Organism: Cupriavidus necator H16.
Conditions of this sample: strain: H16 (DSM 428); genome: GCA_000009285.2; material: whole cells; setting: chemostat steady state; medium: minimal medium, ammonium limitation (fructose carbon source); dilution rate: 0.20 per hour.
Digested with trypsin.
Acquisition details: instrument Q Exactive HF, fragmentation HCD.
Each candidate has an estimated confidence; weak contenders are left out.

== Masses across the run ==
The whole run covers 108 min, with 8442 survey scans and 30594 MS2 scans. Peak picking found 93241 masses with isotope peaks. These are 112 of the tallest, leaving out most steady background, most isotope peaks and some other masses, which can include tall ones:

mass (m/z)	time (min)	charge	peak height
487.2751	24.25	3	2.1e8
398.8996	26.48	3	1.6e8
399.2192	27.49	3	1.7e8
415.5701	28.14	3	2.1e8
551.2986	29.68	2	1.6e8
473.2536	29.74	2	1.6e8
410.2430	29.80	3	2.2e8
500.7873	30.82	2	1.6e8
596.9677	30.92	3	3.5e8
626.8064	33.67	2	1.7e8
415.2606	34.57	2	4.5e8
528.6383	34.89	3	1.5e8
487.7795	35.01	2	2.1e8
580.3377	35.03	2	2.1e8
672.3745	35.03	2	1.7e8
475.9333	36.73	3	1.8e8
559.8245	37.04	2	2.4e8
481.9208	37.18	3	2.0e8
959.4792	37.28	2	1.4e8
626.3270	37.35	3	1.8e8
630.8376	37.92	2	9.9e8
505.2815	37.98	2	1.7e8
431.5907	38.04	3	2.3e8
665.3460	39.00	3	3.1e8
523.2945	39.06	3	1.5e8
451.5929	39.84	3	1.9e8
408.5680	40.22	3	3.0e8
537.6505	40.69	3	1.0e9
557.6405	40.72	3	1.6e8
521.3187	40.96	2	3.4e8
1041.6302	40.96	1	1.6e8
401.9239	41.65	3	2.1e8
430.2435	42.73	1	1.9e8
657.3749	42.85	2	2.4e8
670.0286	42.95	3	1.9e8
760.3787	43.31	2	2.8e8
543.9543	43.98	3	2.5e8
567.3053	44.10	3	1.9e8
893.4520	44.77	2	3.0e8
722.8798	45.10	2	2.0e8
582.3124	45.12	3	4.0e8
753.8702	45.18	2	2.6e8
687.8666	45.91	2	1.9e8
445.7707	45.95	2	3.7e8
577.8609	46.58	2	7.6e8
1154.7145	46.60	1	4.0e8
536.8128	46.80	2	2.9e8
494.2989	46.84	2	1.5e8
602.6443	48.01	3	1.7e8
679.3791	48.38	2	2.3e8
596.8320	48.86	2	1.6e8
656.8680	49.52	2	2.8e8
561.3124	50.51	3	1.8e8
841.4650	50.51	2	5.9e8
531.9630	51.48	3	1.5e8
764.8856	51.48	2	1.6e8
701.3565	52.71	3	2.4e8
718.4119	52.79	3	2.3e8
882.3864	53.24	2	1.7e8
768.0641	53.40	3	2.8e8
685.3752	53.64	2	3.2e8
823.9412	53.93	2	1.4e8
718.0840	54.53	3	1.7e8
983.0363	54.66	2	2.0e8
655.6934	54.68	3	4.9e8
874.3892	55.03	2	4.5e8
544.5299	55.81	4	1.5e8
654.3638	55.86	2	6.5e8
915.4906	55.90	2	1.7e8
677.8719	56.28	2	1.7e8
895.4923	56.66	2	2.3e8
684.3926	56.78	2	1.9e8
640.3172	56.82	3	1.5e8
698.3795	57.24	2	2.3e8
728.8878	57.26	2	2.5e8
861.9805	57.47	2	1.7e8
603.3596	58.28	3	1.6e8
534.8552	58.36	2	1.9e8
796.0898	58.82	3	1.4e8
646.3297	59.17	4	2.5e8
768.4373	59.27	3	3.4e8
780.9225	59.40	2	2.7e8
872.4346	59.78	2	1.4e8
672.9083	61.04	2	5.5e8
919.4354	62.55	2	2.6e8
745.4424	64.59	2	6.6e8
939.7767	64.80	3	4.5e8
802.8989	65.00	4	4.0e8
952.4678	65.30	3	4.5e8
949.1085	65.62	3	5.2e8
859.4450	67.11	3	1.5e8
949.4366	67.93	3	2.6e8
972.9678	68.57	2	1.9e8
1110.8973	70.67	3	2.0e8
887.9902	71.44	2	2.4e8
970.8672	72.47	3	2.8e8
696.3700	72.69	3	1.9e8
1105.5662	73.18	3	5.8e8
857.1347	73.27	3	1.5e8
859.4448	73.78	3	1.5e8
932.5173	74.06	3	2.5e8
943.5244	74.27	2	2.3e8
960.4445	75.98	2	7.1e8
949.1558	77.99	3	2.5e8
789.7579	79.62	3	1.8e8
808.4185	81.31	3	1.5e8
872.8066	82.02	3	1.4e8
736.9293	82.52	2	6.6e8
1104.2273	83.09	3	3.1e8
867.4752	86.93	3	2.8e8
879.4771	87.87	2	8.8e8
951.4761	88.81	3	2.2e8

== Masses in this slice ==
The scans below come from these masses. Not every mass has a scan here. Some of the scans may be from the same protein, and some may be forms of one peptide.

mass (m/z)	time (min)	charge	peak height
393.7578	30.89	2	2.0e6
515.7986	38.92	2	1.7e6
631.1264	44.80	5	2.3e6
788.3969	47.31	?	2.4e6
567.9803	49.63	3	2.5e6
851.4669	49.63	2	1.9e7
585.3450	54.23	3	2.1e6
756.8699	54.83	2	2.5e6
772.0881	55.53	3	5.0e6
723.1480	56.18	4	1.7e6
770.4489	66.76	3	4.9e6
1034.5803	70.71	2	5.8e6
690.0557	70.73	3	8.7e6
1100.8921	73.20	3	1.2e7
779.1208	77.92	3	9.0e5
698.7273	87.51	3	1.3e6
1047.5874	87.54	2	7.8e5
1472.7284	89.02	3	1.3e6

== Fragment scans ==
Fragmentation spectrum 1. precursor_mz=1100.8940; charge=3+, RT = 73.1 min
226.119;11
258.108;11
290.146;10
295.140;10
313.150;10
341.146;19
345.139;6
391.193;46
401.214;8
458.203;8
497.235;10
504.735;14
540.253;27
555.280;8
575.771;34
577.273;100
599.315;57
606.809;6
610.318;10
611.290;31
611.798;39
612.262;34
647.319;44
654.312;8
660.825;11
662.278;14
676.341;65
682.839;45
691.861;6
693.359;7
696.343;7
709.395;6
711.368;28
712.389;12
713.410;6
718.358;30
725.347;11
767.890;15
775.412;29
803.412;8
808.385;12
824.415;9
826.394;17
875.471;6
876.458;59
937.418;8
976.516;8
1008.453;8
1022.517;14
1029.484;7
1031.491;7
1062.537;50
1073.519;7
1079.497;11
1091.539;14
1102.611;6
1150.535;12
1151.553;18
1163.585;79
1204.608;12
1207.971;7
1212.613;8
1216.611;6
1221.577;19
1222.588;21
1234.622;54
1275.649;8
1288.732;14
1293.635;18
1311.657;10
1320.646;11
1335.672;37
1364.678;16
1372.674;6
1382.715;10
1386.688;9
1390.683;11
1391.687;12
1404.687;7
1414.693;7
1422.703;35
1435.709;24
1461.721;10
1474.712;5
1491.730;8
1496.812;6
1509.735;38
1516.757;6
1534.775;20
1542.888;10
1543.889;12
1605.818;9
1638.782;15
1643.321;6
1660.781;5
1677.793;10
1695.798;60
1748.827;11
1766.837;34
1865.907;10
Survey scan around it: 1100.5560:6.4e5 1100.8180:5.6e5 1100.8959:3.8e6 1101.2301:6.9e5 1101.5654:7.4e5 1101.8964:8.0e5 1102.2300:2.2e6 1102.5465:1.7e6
Interpreted peaks: -
Ranking: unidentified

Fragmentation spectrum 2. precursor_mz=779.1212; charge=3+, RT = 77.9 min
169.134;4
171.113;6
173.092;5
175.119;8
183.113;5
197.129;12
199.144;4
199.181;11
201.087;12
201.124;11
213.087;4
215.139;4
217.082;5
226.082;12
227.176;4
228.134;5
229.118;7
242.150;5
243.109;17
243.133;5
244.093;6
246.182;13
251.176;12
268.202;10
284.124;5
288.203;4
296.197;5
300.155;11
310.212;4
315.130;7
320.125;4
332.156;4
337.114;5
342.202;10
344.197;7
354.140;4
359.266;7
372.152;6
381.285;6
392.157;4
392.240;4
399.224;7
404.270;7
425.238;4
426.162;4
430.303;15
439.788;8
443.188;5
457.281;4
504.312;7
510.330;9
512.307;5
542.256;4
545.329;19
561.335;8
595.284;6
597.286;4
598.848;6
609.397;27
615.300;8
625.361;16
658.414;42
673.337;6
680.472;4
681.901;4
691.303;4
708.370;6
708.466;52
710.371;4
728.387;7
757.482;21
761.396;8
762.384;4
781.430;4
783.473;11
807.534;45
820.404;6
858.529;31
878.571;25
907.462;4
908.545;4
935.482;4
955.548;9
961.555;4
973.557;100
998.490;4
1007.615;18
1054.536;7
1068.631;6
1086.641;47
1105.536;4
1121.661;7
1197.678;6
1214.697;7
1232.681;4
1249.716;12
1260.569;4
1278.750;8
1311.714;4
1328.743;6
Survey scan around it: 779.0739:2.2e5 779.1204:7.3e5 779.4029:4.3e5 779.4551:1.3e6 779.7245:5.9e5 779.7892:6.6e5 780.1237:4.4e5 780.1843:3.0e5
Interpreted peaks: [(246.182, "y2+"), (359.266, "y3+"), (430.303, "y4+"), (545.329, "y5+"), (658.414, "y6+"), (757.482, "y7+"), (858.529, "y8+"), (973.557, "y9+"), (1086.641, "y10+"), (1214.697, "y11+"), (1328.743, "y12+"), (268.202, "b2+"), (381.285, "b3+"), (510.330, "b4+"), (609.397, "b5+"), (708.466, "b6+"), (807.534, "b7+"), (404.270, "b7++"), (878.571, "b8+"), (439.788, "b8++"), (1007.615, "b9+"), (504.312, "b9++"), (1121.661, "b10+"), (561.335, "b10++"), (1249.716, "b11+"), (625.361, "b11++"), (681.901, "b12++"), (955.548, "y9-H2O+"), (1068.631, "y10-H2O+"), (1197.678, "y11-NH3+"), (598.848, "y11-H2O++"), (1311.714, "y12-NH3+"), (251.176, "b2-NH3+"), (296.197, "b5-H2O++"), (1232.681, "b11-NH3+"), (781.430, "b14-NH3++"), (680.472, "a6+"), (171.113, "internal VA"), (173.092, "internal AE-CO"), (183.113, "internal TV-H2O"), (199.144, "internal VV"), (201.087, "internal AE"), (201.124, "internal TV"), (215.139, "internal IE-CO"), (217.082, "internal DT"), (226.082, "internal EN-H2O"), (229.118, "internal EV"), (242.150, "internal QL"), (243.109, "internal NQ"), (243.133, "internal IE"), (244.093, "internal EN"), (300.155, "internal VAE"), (315.130, "internal AEN"), (342.202, "internal IEV"), (354.140, "internal ENQ-H2O"), (372.152, "internal ENQ"), (399.224, "internal VVAE"), (443.188, "internal AENQ")]
Ranking:
  (+26)-IKIEVVVAENQLDTVLDAIVK (leaning)
From: Nitrogen regulatory protein PII (glnK, Q0KDM3), if the peptide is right

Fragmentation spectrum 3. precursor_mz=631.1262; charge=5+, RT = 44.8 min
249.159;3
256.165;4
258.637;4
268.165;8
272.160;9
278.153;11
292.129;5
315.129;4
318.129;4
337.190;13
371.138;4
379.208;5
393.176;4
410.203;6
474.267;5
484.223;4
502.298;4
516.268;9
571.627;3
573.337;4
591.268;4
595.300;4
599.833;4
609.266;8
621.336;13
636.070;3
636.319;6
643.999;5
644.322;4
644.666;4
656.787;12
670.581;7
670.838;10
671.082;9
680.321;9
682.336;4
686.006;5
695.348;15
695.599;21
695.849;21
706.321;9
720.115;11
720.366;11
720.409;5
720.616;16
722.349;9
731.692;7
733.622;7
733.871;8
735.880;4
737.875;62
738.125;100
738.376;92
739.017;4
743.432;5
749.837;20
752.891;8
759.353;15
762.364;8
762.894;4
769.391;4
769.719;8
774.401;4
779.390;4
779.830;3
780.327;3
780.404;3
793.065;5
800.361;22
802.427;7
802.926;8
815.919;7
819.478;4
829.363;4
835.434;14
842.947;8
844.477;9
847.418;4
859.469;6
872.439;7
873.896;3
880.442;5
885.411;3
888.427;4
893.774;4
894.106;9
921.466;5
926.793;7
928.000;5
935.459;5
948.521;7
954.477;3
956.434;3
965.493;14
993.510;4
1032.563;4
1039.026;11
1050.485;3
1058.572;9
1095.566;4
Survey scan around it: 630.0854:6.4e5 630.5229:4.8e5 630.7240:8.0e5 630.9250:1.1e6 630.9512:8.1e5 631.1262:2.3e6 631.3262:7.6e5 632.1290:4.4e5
Interpreted peaks: [(379.208, "y3+"), (516.268, "y4+"), (258.637, "y4++"), (759.353, "y6+"), (872.439, "y7+"), (769.719, "y19+++"), (893.774, "y23+++"), (926.793, "y24+++"), (272.160, "b3+"), (842.947, "b16-NH3++"), (894.106, "y23+++ isotope")]
Ranking:
  TVAVVGLSDRPERPSHEVAEFLQDHGFR picked at isotope +3 (leaning)
From: CoA-binding protein (E6A55_18540, A0AAE5ZGE1), if the peptide is right

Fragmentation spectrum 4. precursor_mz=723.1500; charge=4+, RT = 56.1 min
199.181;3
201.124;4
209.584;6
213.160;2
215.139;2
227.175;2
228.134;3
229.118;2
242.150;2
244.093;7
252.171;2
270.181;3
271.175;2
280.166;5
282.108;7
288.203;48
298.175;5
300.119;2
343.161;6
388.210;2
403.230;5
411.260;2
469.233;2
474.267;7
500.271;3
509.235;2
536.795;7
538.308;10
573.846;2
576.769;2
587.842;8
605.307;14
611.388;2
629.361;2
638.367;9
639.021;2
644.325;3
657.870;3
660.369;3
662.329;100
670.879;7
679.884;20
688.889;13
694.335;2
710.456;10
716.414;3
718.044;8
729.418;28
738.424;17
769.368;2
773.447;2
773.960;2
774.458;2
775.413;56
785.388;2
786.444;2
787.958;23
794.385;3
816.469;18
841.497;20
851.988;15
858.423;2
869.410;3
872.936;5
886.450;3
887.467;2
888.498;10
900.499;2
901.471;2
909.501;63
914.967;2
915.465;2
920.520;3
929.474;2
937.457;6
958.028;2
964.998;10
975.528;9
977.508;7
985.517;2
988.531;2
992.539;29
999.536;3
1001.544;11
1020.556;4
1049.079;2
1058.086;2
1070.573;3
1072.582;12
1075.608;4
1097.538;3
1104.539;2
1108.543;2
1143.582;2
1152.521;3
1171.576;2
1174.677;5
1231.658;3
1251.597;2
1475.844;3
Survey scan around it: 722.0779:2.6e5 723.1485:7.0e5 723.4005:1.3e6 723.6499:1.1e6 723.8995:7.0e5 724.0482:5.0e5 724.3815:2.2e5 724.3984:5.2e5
Interpreted peaks: [(288.203, "y2+"), (403.230, "y3+"), (474.267, "y4+"), (605.307, "y5+"), (662.329, "y6+"), (775.413, "y7+"), (388.210, "y7++"), (888.498, "y8+"), (975.528, "y9+"), (1072.582, "y10+"), (536.795, "y10++"), (611.388, "b5+"), (710.456, "b6+"), (841.497, "b7+"), (1075.608, "b9+"), (538.308, "b9++"), (1174.677, "b10+"), (587.842, "b10++"), (638.367, "b11++"), (688.889, "b12++"), (1475.844, "b13+"), (738.424, "b13++"), (787.958, "b14++"), (816.469, "b15++"), (851.988, "b16++"), (909.501, "b17++"), (958.028, "b18++"), (639.021, "b18+++"), (1001.544, "b19++"), (1058.086, "b20++"), (271.175, "y2-NH3+"), (644.325, "y6-H2O+"), (629.361, "b11-H2O++"), (679.884, "b12-H2O++"), (729.418, "b13-H2O++"), (900.499, "b17-H2O++"), (992.539, "b19-H2O++"), (1049.079, "b20-H2O++"), (199.181, "internal IL-CO"), (201.124, "internal VT"), (213.160, "internal LV"), (227.175, "internal IL"), (228.134, "internal VGA"), (229.118, "internal DI"), (244.093, "internal GAD"), (280.166, "internal PSI-H2O"), (282.108, "internal DPS-H2O"), (298.175, "internal PSI"), (300.119, "internal DPS"), (343.161, "internal VGAD"), (411.260, "internal PSIL")]
Ranking:
  VREILVMPHVTTVVGADPSILGMADIR (confident)
From: Chemotaxis signal transduction protein CheV (cheV, Q0JZ02)

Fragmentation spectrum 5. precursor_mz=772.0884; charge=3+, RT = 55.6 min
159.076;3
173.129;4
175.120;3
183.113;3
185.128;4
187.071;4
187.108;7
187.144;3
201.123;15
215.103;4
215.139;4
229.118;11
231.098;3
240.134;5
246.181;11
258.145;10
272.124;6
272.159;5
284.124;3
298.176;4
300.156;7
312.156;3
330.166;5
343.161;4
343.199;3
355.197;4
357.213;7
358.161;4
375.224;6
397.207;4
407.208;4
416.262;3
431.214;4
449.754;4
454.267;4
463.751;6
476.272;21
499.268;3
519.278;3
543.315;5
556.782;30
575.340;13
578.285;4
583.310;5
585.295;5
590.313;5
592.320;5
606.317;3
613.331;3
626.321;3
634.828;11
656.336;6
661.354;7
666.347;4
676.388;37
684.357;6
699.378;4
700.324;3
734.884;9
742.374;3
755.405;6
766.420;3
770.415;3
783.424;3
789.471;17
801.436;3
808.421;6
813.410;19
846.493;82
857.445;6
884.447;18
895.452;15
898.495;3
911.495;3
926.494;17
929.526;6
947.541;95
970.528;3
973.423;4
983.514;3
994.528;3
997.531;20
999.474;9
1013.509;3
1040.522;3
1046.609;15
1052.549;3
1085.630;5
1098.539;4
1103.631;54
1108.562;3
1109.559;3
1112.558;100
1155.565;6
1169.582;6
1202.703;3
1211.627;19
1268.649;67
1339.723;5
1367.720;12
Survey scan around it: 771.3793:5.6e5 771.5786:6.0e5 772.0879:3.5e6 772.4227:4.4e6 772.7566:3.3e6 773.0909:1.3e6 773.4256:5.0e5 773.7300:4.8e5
Interpreted peaks: [(246.181, "y2+"), (375.224, "y3+"), (476.272, "y4+"), (575.340, "y5+"), (676.388, "y6+"), (789.471, "y7+"), (846.493, "y8+"), (947.541, "y9+"), (1046.609, "y10+"), (1103.631, "y11+"), (1202.703, "y12+"), (929.526, "y18++"), (229.118, "b2+"), (358.161, "b3+"), (613.331, "b5+"), (742.374, "b6+"), (813.410, "b7+"), (407.208, "b7++"), (926.494, "b8+"), (463.751, "b8++"), (997.531, "b9+"), (499.268, "b9++"), (1112.558, "b10+"), (556.782, "b10++"), (1211.627, "b11+"), (606.317, "b11++"), (1268.649, "b12+"), (634.828, "b12++"), (1367.720, "b13+"), (684.357, "b13++"), (734.884, "b14++"), (970.528, "b19++"), (357.213, "y3-H2O+"), (1085.630, "y11-H2O+"), (543.315, "y11-H2O++"), (626.321, "b12-NH3++"), (201.123, "a2+"), (330.166, "a3+"), (898.495, "a8+"), (1339.723, "a13+"), (766.420, "prec-NH3+++"), (159.076, "internal TG"), (185.128, "internal AL"), (187.071, "internal AD"), (187.108, "internal DV-CO"), (187.144, "internal LT-CO"), (215.103, "internal DV"), (215.139, "internal LT"), (231.098, "internal TE"), (240.134, "internal GVT-H2O"), (258.145, "internal GVT"), (272.124, "internal DVG"), (272.159, "internal TGL"), (300.156, "internal LAD"), (343.161, "internal ADVG"), (431.214, "internal TVTE")]
Ranking:
  LDEVREALADVGVTGLTVTEVK (confident)
From: Nitrogen regulatory protein PII (glnK, Q0KDM3)

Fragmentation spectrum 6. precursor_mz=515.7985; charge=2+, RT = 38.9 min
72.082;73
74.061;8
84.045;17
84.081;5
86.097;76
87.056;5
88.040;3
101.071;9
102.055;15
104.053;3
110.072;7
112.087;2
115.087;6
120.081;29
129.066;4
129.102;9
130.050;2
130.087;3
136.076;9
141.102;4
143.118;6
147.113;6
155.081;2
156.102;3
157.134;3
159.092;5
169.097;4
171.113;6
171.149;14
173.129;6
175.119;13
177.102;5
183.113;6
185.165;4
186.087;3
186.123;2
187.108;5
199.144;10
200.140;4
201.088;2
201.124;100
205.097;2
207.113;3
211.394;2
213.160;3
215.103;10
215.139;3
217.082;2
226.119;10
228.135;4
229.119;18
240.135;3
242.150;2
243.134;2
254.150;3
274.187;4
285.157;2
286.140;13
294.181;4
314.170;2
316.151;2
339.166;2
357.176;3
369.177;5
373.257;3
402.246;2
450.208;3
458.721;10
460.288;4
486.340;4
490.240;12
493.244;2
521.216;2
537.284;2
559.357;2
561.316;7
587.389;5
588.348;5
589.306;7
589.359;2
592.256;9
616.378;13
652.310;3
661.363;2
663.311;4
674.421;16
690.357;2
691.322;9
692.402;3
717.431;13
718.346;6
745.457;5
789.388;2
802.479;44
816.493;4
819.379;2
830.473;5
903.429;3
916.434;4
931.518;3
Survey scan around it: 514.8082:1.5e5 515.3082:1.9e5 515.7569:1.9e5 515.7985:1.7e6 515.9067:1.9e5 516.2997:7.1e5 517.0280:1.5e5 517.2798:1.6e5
Interpreted peaks: [(175.119, "y1+"), (274.187, "y2+"), (373.257, "y3+"), (486.340, "y4+"), (587.389, "y5+"), (674.421, "y6+"), (745.457, "y7+"), (802.479, "y8+"), (229.119, "b2+"), (286.140, "b3+"), (357.176, "b4+"), (339.166, "b4-H2O+"), (88.040, "a1+"), (201.124, "a2+"), (101.071, "internal GA-CO"), (129.066, "internal GA"), (143.118, "internal IG-CO"), (171.113, "internal IG"), (171.149, "internal VV-CO"), (185.165, "internal LV-CO"), (199.144, "internal VV"), (213.160, "internal LV"), (215.139, "internal TL"), (242.150, "internal IGA"), (72.082, "immonium V"), (74.061, "immonium T"), (86.097, "immonium L/I"), (112.087, "immonium R-NH3")]
Ranking:
  DIGASTLVVR (confident)
From: GNAT family N-acetyltransferase (H16_A1458, Q0KBM8)

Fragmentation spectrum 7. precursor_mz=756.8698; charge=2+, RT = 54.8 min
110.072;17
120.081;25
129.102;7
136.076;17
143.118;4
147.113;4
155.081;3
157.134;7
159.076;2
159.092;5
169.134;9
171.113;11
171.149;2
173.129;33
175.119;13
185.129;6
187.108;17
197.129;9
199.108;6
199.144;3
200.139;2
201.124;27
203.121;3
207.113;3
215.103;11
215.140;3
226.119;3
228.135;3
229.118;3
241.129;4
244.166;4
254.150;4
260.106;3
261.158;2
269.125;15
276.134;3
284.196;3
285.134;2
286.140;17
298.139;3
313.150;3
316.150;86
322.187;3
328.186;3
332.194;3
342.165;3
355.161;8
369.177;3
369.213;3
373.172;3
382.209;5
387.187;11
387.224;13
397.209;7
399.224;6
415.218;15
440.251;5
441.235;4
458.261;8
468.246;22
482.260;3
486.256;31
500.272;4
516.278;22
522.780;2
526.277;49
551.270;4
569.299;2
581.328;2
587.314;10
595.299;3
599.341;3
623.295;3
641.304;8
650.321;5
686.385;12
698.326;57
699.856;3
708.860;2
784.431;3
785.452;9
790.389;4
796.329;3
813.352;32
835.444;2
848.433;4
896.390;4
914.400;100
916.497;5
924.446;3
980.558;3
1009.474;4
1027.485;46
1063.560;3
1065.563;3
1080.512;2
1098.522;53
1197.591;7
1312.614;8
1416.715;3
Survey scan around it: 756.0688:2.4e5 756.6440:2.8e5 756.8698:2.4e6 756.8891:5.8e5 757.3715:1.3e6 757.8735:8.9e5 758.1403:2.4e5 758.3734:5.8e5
Interpreted peaks: [(175.119, "y1+"), (322.187, "y2+"), (526.277, "y4+"), (641.304, "y5+"), (698.326, "y6+"), (813.352, "y7+"), (914.400, "y8+"), (1027.485, "y9+"), (1098.522, "y10+"), (1197.591, "y11+"), (1312.614, "y12+"), (201.124, "b2+"), (316.150, "b3+"), (415.218, "b4+"), (486.256, "b5+"), (599.341, "b6+"), (796.329, "y7-NH3+"), (896.390, "y8-H2O+"), (1009.474, "y9-H2O+"), (1080.512, "y10-H2O+"), (298.139, "b3-H2O+"), (397.209, "b4-H2O+"), (468.246, "b5-H2O+"), (581.328, "b6-H2O+"), (173.129, "a2+"), (387.224, "a4+"), (458.261, "a5+"), (143.118, "internal VA-CO"), (157.134, "internal AI-CO"), (171.113, "internal VA"), (185.129, "internal AI"), (187.108, "internal DV-CO"), (197.129, "internal IT-H2O"), (215.103, "internal DV"), (215.140, "internal IT"), (229.118, "internal LD"), (284.196, "internal VAI"), (286.140, "internal DVA"), (328.186, "internal LDV"), (387.187, "internal ITN(deam)G"), (399.224, "internal LDVA"), (120.081, "immonium F")]
Ranking:
  SLDVAITN(deam)GN(deam)GFFR (confident)
From: Flagellar hook protein FlgE (flgE, Q0K4K9)

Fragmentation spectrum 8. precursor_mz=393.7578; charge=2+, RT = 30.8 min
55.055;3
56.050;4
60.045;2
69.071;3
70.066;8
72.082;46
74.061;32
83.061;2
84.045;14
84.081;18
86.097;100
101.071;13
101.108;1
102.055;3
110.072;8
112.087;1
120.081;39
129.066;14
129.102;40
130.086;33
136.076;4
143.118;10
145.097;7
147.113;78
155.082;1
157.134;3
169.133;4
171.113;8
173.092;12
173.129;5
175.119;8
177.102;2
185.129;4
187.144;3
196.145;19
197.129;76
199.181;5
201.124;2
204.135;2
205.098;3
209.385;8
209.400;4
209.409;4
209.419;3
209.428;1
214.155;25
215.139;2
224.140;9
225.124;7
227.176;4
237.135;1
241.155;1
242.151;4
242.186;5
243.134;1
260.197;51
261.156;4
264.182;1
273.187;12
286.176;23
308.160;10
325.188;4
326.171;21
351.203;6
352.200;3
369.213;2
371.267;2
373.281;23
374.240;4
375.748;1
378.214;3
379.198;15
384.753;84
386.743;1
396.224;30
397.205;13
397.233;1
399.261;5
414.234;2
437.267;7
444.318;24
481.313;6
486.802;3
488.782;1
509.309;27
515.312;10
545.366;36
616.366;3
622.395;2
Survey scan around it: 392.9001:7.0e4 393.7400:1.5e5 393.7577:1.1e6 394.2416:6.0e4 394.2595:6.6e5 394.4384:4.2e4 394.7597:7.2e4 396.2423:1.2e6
Interpreted peaks: [(147.113, "y1+"), (260.197, "y2+"), (373.281, "y3+"), (444.318, "y4+"), (545.366, "y5+"), (273.187, "y5++"), (242.151, "b2+"), (414.234, "b4+"), (129.102, "y1-H2O+"), (130.086, "y1-NH3+"), (242.186, "y2-H2O+"), (264.182, "y5-H2O++"), (224.140, "b2-H2O+"), (225.124, "b2-NH3+"), (325.188, "b3-H2O+"), (326.171, "b3-NH3+"), (396.224, "b4-H2O+"), (397.205, "b4-NH3+"), (509.309, "b5-H2O+"), (622.395, "b6-H2O+"), (101.071, "a1+"), (214.155, "a2+"), (384.753, "prec-H2O++"), (145.097, "internal TA-CO"), (155.082, "internal TA-H2O"), (157.134, "internal AI-CO"), (173.092, "internal TA"), (185.129, "internal AI"), (187.144, "internal IT-CO"), (197.129, "internal IT-H2O"), (199.181, "internal II-CO"), (215.139, "internal IT"), (227.176, "internal II"), (286.176, "internal ITA"), (399.261, "internal ITAI"), (74.061, "immonium T"), (84.045, "immonium Q-NH3"), (84.081, "immonium K-NH3"), (86.097, "immonium L/I"), (101.108, "immonium K")]
Ranking:
  QITAIIK (confident)
From: Nitrogen regulatory protein PII (glnK, Q0KDM3)

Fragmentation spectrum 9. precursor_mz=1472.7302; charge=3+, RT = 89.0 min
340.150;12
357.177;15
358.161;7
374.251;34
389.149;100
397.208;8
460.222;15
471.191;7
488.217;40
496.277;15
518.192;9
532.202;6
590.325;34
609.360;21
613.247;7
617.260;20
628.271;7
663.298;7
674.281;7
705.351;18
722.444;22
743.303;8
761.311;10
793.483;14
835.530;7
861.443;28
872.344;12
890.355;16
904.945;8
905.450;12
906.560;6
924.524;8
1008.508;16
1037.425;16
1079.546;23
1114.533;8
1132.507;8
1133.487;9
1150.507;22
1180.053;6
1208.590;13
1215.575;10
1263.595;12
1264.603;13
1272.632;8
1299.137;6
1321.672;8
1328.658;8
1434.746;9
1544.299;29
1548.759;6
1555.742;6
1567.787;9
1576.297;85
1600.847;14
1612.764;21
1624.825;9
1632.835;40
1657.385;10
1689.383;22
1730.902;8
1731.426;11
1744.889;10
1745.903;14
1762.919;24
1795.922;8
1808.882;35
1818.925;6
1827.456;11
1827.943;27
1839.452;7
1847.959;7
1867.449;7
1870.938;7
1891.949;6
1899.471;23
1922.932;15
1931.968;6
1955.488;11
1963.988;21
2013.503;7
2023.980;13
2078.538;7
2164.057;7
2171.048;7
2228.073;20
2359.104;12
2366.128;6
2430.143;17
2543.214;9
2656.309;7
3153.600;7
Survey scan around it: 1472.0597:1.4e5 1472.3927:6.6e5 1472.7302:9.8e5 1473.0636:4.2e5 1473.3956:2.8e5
Interpreted peaks: -
Ranking: unassigned

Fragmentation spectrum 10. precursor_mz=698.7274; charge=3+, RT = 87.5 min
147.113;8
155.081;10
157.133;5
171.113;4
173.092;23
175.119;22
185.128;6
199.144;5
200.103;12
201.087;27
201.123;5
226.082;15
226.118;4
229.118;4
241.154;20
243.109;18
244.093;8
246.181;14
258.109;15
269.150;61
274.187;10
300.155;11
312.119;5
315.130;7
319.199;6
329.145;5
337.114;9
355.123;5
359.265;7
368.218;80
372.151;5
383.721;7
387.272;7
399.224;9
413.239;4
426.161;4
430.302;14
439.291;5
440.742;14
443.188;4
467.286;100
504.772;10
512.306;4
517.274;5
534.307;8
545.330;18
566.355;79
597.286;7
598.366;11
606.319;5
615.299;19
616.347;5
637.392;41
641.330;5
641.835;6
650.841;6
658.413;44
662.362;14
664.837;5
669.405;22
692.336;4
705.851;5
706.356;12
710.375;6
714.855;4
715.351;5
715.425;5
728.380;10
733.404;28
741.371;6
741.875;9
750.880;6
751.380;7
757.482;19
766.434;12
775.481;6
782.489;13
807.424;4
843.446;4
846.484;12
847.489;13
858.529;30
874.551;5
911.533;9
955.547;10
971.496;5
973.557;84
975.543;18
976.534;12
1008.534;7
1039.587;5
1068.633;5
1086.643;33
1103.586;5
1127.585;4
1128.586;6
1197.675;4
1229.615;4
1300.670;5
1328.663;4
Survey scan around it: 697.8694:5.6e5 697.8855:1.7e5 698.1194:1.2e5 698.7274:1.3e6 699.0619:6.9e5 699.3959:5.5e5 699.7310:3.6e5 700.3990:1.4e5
Interpreted peaks: [(147.113, "y1+"), (246.181, "y2+"), (359.265, "y3+"), (430.302, "y4+"), (545.330, "y5+"), (658.413, "y6+"), (757.482, "y7+"), (858.529, "y8+"), (973.557, "y9+"), (1086.643, "y10+"), (269.150, "b2+"), (368.218, "b3+"), (467.286, "b4+"), (566.355, "b5+"), (637.392, "b6+"), (766.434, "b7+"), (1008.534, "b9+"), (955.547, "y9-H2O+"), (1068.633, "y10-H2O+"), (1197.675, "y11-NH3+"), (241.154, "a2+"), (439.291, "a4+"), (157.133, "internal AI-CO"), (171.113, "internal VA"), (173.092, "internal AE-CO"), (185.128, "internal AI"), (199.144, "internal VV"), (201.087, "internal AE"), (201.123, "internal TV"), (226.082, "internal EN-H2O"), (229.118, "internal EV"), (243.109, "internal NQ"), (244.093, "internal EN"), (300.155, "internal VAE"), (315.130, "internal AEN"), (372.151, "internal ENQ"), (399.224, "internal VVAE"), (413.239, "internal LDAI"), (443.188, "internal AENQ")]
Ranking:
  (+26)-IEVVVAENQLDTVLDAIVK (fairly confident)
From: Nitrogen regulatory protein PII (glnK, Q0KDM3)

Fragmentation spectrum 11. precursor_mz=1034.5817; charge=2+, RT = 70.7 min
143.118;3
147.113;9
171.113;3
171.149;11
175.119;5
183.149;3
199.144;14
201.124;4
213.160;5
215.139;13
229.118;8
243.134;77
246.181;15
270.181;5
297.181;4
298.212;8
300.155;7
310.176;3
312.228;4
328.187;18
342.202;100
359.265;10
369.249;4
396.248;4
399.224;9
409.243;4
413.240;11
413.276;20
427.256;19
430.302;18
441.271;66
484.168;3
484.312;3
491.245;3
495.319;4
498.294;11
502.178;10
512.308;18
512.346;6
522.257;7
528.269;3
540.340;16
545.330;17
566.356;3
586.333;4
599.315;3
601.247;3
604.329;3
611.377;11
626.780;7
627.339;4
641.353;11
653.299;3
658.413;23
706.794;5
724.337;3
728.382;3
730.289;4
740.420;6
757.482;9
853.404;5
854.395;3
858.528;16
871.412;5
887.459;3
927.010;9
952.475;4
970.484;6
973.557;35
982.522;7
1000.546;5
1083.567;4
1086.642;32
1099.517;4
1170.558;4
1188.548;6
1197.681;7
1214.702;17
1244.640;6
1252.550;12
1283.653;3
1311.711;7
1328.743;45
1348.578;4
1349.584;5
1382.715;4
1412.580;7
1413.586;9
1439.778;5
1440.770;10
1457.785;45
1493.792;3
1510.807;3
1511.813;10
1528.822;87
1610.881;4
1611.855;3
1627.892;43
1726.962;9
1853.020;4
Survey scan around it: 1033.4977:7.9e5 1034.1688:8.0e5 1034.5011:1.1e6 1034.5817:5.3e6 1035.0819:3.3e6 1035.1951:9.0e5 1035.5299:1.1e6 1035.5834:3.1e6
Relative to scan 10, the neutral mass is about 26.01 Da lighter. Recurring here: scan 10's y3+, y4+, y5+, y6+, y7+, y8+, y9+ and y10+. Shifted by that mass: scan 10's b2+ to 243.134, b3+ to 342.202, b4+ to 441.271, b5+ to 540.340, b6+ to 611.377.
Interpreted peaks: [(147.113, "y1+"), (246.181, "y2+"), (359.265, "y3+"), (430.302, "y4+"), (545.330, "y5+"), (658.413, "y6+"), (757.482, "y7+"), (858.528, "y8+"), (973.557, "y9+"), (1086.642, "y10+"), (1214.702, "y11+"), (1328.743, "y12+"), (1457.785, "y13+"), (1528.822, "y14+"), (1627.892, "y15+"), (1726.962, "y16+"), (243.134, "b2+"), (342.202, "b3+"), (441.271, "b4+"), (540.340, "b5+"), (611.377, "b6+"), (740.420, "b7+"), (982.522, "b9+"), (413.276, "y4-NH3+"), (1197.681, "y11-NH3+"), (1311.711, "y12-NH3+"), (1439.778, "y13-H2O+"), (1440.770, "y13-NH3+"), (1510.807, "y14-H2O+"), (215.139, "a2+"), (512.346, "a5+"), (143.118, "internal VA-CO"), (171.113, "internal VA"), (171.149, "internal VV-CO"), (199.144, "internal VV"), (201.124, "internal TV"), (213.160, "internal VL"), (229.118, "internal EV"), (270.181, "internal VVA"), (298.212, "internal VVV"), (300.155, "internal VAE"), (310.176, "internal EVV-H2O"), (328.187, "internal EVV"), (369.249, "internal VVVA"), (399.224, "internal VVAE"), (413.240, "internal LDAI"), (427.256, "internal EVVV")]
Ranking:
  IEVVVAENQLDTVLDAIVK (confident)
From: Nitrogen regulatory protein PII (glnK, Q0KDM3)

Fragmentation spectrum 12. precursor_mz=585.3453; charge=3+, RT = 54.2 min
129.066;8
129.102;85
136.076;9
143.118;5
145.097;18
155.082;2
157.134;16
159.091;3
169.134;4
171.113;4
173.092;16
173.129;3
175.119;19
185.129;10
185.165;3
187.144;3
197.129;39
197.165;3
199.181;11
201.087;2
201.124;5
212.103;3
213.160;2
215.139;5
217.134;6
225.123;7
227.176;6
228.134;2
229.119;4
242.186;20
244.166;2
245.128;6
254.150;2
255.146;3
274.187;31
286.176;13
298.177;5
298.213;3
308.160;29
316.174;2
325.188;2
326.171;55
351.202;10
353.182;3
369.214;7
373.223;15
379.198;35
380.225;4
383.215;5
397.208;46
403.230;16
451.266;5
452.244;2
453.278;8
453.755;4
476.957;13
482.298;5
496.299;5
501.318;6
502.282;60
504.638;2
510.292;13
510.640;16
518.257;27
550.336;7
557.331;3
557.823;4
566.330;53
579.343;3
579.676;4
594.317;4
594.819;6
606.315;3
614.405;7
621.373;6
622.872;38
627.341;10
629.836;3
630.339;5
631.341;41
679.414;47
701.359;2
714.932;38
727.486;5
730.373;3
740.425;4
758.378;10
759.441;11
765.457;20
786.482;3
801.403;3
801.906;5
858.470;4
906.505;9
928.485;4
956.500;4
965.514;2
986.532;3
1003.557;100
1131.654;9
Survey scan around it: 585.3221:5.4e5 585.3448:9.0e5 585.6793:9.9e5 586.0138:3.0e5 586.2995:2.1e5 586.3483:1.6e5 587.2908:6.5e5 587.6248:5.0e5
Interpreted peaks: [(175.119, "y1+"), (274.187, "y2+"), (403.230, "y3+"), (518.257, "y4+"), (631.341, "y5+"), (316.174, "y5++"), (759.441, "y6+"), (380.225, "y6++"), (906.505, "y7+"), (453.755, "y7++"), (1003.557, "y8+"), (502.282, "y8++"), (1131.654, "y9+"), (566.330, "y9++"), (622.872, "y10++"), (679.414, "y11++"), (714.932, "y12++"), (476.957, "y12+++"), (765.457, "y13++"), (510.640, "y13+++"), (225.123, "b2+"), (326.171, "b3+"), (397.208, "b4+"), (510.292, "b5+"), (986.532, "y8-NH3+"), (308.160, "b3-H2O+"), (379.198, "b4-H2O+"), (197.129, "a2+"), (298.177, "a3+"), (369.214, "a4+"), (482.298, "a5+"), (579.343, "prec-H2O+++"), (145.097, "internal TA-CO"), (155.082, "internal TA-H2O"), (157.134, "internal AI-CO"), (173.092, "internal TA"), (185.129, "internal AI"), (187.144, "internal IT-CO"), (199.181, "internal II-CO"), (201.124, "internal LD-CO"), (215.139, "internal IT"), (217.134, "internal PF-CO"), (227.176, "internal II"), (229.119, "internal LD"), (242.186, "internal IK"), (245.128, "internal PF"), (286.176, "internal ITA"), (298.213, "internal AII"), (373.223, "internal KPF"), (501.318, "internal KPFK"), (730.373, "internal PFKLDE"), (579.676, "prec-H2O+++ isotope")]
Ranking:
  (pyro)-QITAIIKPFKLDEVR (confident)
From: Nitrogen regulatory protein PII (glnK, Q0KDM3)

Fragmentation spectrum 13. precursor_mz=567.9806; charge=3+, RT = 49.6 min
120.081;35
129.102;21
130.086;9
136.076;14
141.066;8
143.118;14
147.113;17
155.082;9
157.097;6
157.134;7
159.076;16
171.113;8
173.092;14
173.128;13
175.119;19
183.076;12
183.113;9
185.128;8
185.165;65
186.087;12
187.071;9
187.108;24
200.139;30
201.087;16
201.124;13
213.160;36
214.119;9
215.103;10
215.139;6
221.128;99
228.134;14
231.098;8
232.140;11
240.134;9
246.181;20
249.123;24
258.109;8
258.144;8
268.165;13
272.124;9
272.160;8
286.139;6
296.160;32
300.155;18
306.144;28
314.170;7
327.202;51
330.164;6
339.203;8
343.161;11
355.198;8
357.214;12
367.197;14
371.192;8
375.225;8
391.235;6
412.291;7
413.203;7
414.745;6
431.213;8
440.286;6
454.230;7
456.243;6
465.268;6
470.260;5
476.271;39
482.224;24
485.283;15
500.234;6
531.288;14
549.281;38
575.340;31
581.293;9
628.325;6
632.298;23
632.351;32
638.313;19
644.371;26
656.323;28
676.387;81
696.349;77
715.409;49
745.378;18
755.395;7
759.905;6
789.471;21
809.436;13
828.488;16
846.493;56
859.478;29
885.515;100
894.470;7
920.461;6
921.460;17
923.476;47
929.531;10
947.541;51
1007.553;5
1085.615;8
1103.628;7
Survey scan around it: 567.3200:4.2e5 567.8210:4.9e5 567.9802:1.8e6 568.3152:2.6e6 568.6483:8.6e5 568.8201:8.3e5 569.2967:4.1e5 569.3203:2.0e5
Compared with scan 5, the neutral mass is about 612.32 Da lighter. The peaks in common include that scan's y3+, y4+, y5+, y6+, y7+, y8+, y9+ and y11+. Moved by the same mass: that scan's b7+ to 201.087 (b2+ here), b8+ to 314.170 (b3+ here), b10+ to 500.234 (b5+ here), b12+ to 656.323 (b7+ here), b13+ to 755.395 (b8+ here).
Interpreted peaks: [(147.113, "y1+"), (246.181, "y2+"), (375.225, "y3+"), (476.271, "y4+"), (575.340, "y5+"), (676.387, "y6+"), (789.471, "y7+"), (846.493, "y8+"), (947.541, "y9+"), (1103.628, "y11+"), (201.087, "b2+"), (314.170, "b3+"), (500.234, "b5+"), (656.323, "b7+"), (755.395, "b8+"), (129.102, "y1-H2O+"), (130.086, "y1-NH3+"), (357.214, "y3-H2O+"), (828.488, "y8-H2O+"), (414.745, "y8-H2O++"), (929.531, "y9-H2O+"), (465.268, "y9-H2O++"), (1085.615, "y11-H2O+"), (183.076, "b2-H2O+"), (296.160, "b3-H2O+"), (367.197, "b4-H2O+"), (482.224, "b5-H2O+"), (581.293, "b6-H2O+"), (638.313, "b7-H2O+"), (173.092, "a2+"), (240.134, "internal GVT-H2O"), (258.144, "internal GVT"), (272.124, "internal DVG"), (272.160, "internal TGL"), (286.139, "internal ADV"), (300.155, "internal LAD"), (330.164, "internal VTE"), (343.161, "internal ADVG"), (371.192, "internal ALAD"), (431.213, "internal TVTE")]
Ranking:
  EALADVGVTGLTVTEVK (confident)
From: Nitrogen regulatory protein PII (glnK, Q0KDM3)

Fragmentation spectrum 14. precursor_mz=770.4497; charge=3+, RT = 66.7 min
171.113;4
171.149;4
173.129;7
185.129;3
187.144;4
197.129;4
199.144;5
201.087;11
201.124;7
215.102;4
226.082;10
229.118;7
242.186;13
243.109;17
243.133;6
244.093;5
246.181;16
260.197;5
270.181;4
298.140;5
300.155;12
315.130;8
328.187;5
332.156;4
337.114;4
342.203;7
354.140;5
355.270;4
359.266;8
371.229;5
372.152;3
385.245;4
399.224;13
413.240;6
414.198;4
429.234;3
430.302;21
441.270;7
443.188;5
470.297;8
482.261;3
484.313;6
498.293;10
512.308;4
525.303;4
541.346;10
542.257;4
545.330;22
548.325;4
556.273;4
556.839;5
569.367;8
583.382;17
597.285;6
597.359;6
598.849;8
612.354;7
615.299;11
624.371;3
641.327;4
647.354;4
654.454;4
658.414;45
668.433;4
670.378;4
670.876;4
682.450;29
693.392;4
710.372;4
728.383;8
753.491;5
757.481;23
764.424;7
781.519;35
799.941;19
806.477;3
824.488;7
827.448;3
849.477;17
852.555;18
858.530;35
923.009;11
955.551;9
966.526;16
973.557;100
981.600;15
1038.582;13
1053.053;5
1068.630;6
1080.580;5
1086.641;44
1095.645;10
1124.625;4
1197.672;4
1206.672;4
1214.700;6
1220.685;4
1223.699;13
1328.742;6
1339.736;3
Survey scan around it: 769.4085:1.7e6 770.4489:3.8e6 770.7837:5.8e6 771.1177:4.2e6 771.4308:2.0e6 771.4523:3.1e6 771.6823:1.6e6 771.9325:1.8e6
Against scan 11, this peptide measures about 241.18 Da heavier. Shared peaks include that scan's y5+, y6+, y7+, y8+, y9+, y10+, y11+ and y12+. Shifted by that mass: that scan's b2+ to 484.313 (b4+ here), b3+ to 583.382 (b5+ here), b4+ to 682.450 (b6+ here), b5+ to 781.519 (b7+ here), b6+ to 852.555 (b8+ here).
Interpreted peaks: [(246.181, "y2+"), (359.266, "y3+"), (430.302, "y4+"), (545.330, "y5+"), (658.414, "y6+"), (757.481, "y7+"), (858.530, "y8+"), (973.557, "y9+"), (1086.641, "y10+"), (1214.700, "y11+"), (1328.742, "y12+"), (242.186, "b2+"), (355.270, "b3+"), (484.313, "b4+"), (583.382, "b5+"), (682.450, "b6+"), (781.519, "b7+"), (852.555, "b8+"), (981.600, "b9+"), (1095.645, "b10+"), (548.325, "b10++"), (1223.699, "b11+"), (612.354, "b11++"), (955.551, "y9-H2O+"), (1068.630, "y10-H2O+"), (1197.672, "y11-NH3+"), (598.849, "y11-H2O++"), (1206.672, "b11-NH3+"), (654.454, "a6+"), (171.113, "internal VA"), (171.149, "internal VV-CO"), (173.129, "internal TV-CO"), (185.129, "internal AI"), (199.144, "internal VV"), (201.087, "internal AE"), (201.124, "internal TV"), (226.082, "internal EN-H2O"), (229.118, "internal EV"), (243.109, "internal NQ"), (243.133, "internal IE"), (244.093, "internal EN"), (270.181, "internal VVA"), (300.155, "internal VAE"), (315.130, "internal AEN"), (328.187, "internal EVV"), (342.203, "internal IEV"), (354.140, "internal ENQ-H2O"), (371.229, "internal KIE"), (372.152, "internal ENQ"), (399.224, "internal VVAE"), (413.240, "internal LDAI"), (414.198, "internal VAEN"), (429.234, "internal LDTV"), (441.270, "internal IEVV"), (443.188, "internal AENQ"), (470.297, "internal KIEV")]
Ranking:
  IKIEVVVAENQLDTVLDAIVK (confident)
From: Nitrogen regulatory protein PII (glnK, Q0KDM3)

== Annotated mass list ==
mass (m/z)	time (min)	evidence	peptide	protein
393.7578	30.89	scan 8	QITAIIK	glnK
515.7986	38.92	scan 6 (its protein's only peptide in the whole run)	DIGASTLVVR	GNAT family N-acetyltransferase (Q0KBM8) (rests on one peptide)
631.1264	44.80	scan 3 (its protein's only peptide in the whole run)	TVAVVGLSDRPERPSHEVAEFLQDHGFR picked at isotope +3 (uncertain)	CoA-binding protein (A0AAE5ZGE1), if the peptide is right (rests on one peptide)
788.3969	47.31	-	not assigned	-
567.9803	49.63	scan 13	EALADVGVTGLTVTEVK	glnK
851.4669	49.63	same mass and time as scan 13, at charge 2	EALADVGVTGLTVTEVK	glnK
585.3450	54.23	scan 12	(pyro)-QITAIIKPFKLDEVR	glnK
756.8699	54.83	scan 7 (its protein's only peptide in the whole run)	SLDVAITN(deam)GN(deam)GFFR	flgE (rests on one peptide)
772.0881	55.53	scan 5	LDEVREALADVGVTGLTVTEVK	glnK
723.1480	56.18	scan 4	VREILVMPHVTTVVGADPSILGMADIR	cheV
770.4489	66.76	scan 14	IKIEVVVAENQLDTVLDAIVK	glnK
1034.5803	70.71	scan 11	IEVVVAENQLDTVLDAIVK	glnK
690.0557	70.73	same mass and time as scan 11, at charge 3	IEVVVAENQLDTVLDAIVK	glnK
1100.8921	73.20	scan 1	not assigned	-
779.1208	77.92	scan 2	(+26)-IKIEVVVAENQLDTVLDAIVK (uncertain)	glnK, if the peptide is right
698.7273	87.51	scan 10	(+26)-IEVVVAENQLDTVLDAIVK	glnK
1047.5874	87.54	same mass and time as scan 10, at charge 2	(+26)-IEVVVAENQLDTVLDAIVK	glnK
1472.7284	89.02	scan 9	not assigned	-

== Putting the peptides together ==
- Scans 5, 8, 10, 11, 12, 13 and 14: 6 peptides of Nitrogen regulatory protein PII (glnK, Q0KDM3). These scans cover residues 3-34 and 59-79 of its 112 residues. Scan 2 may belong here too.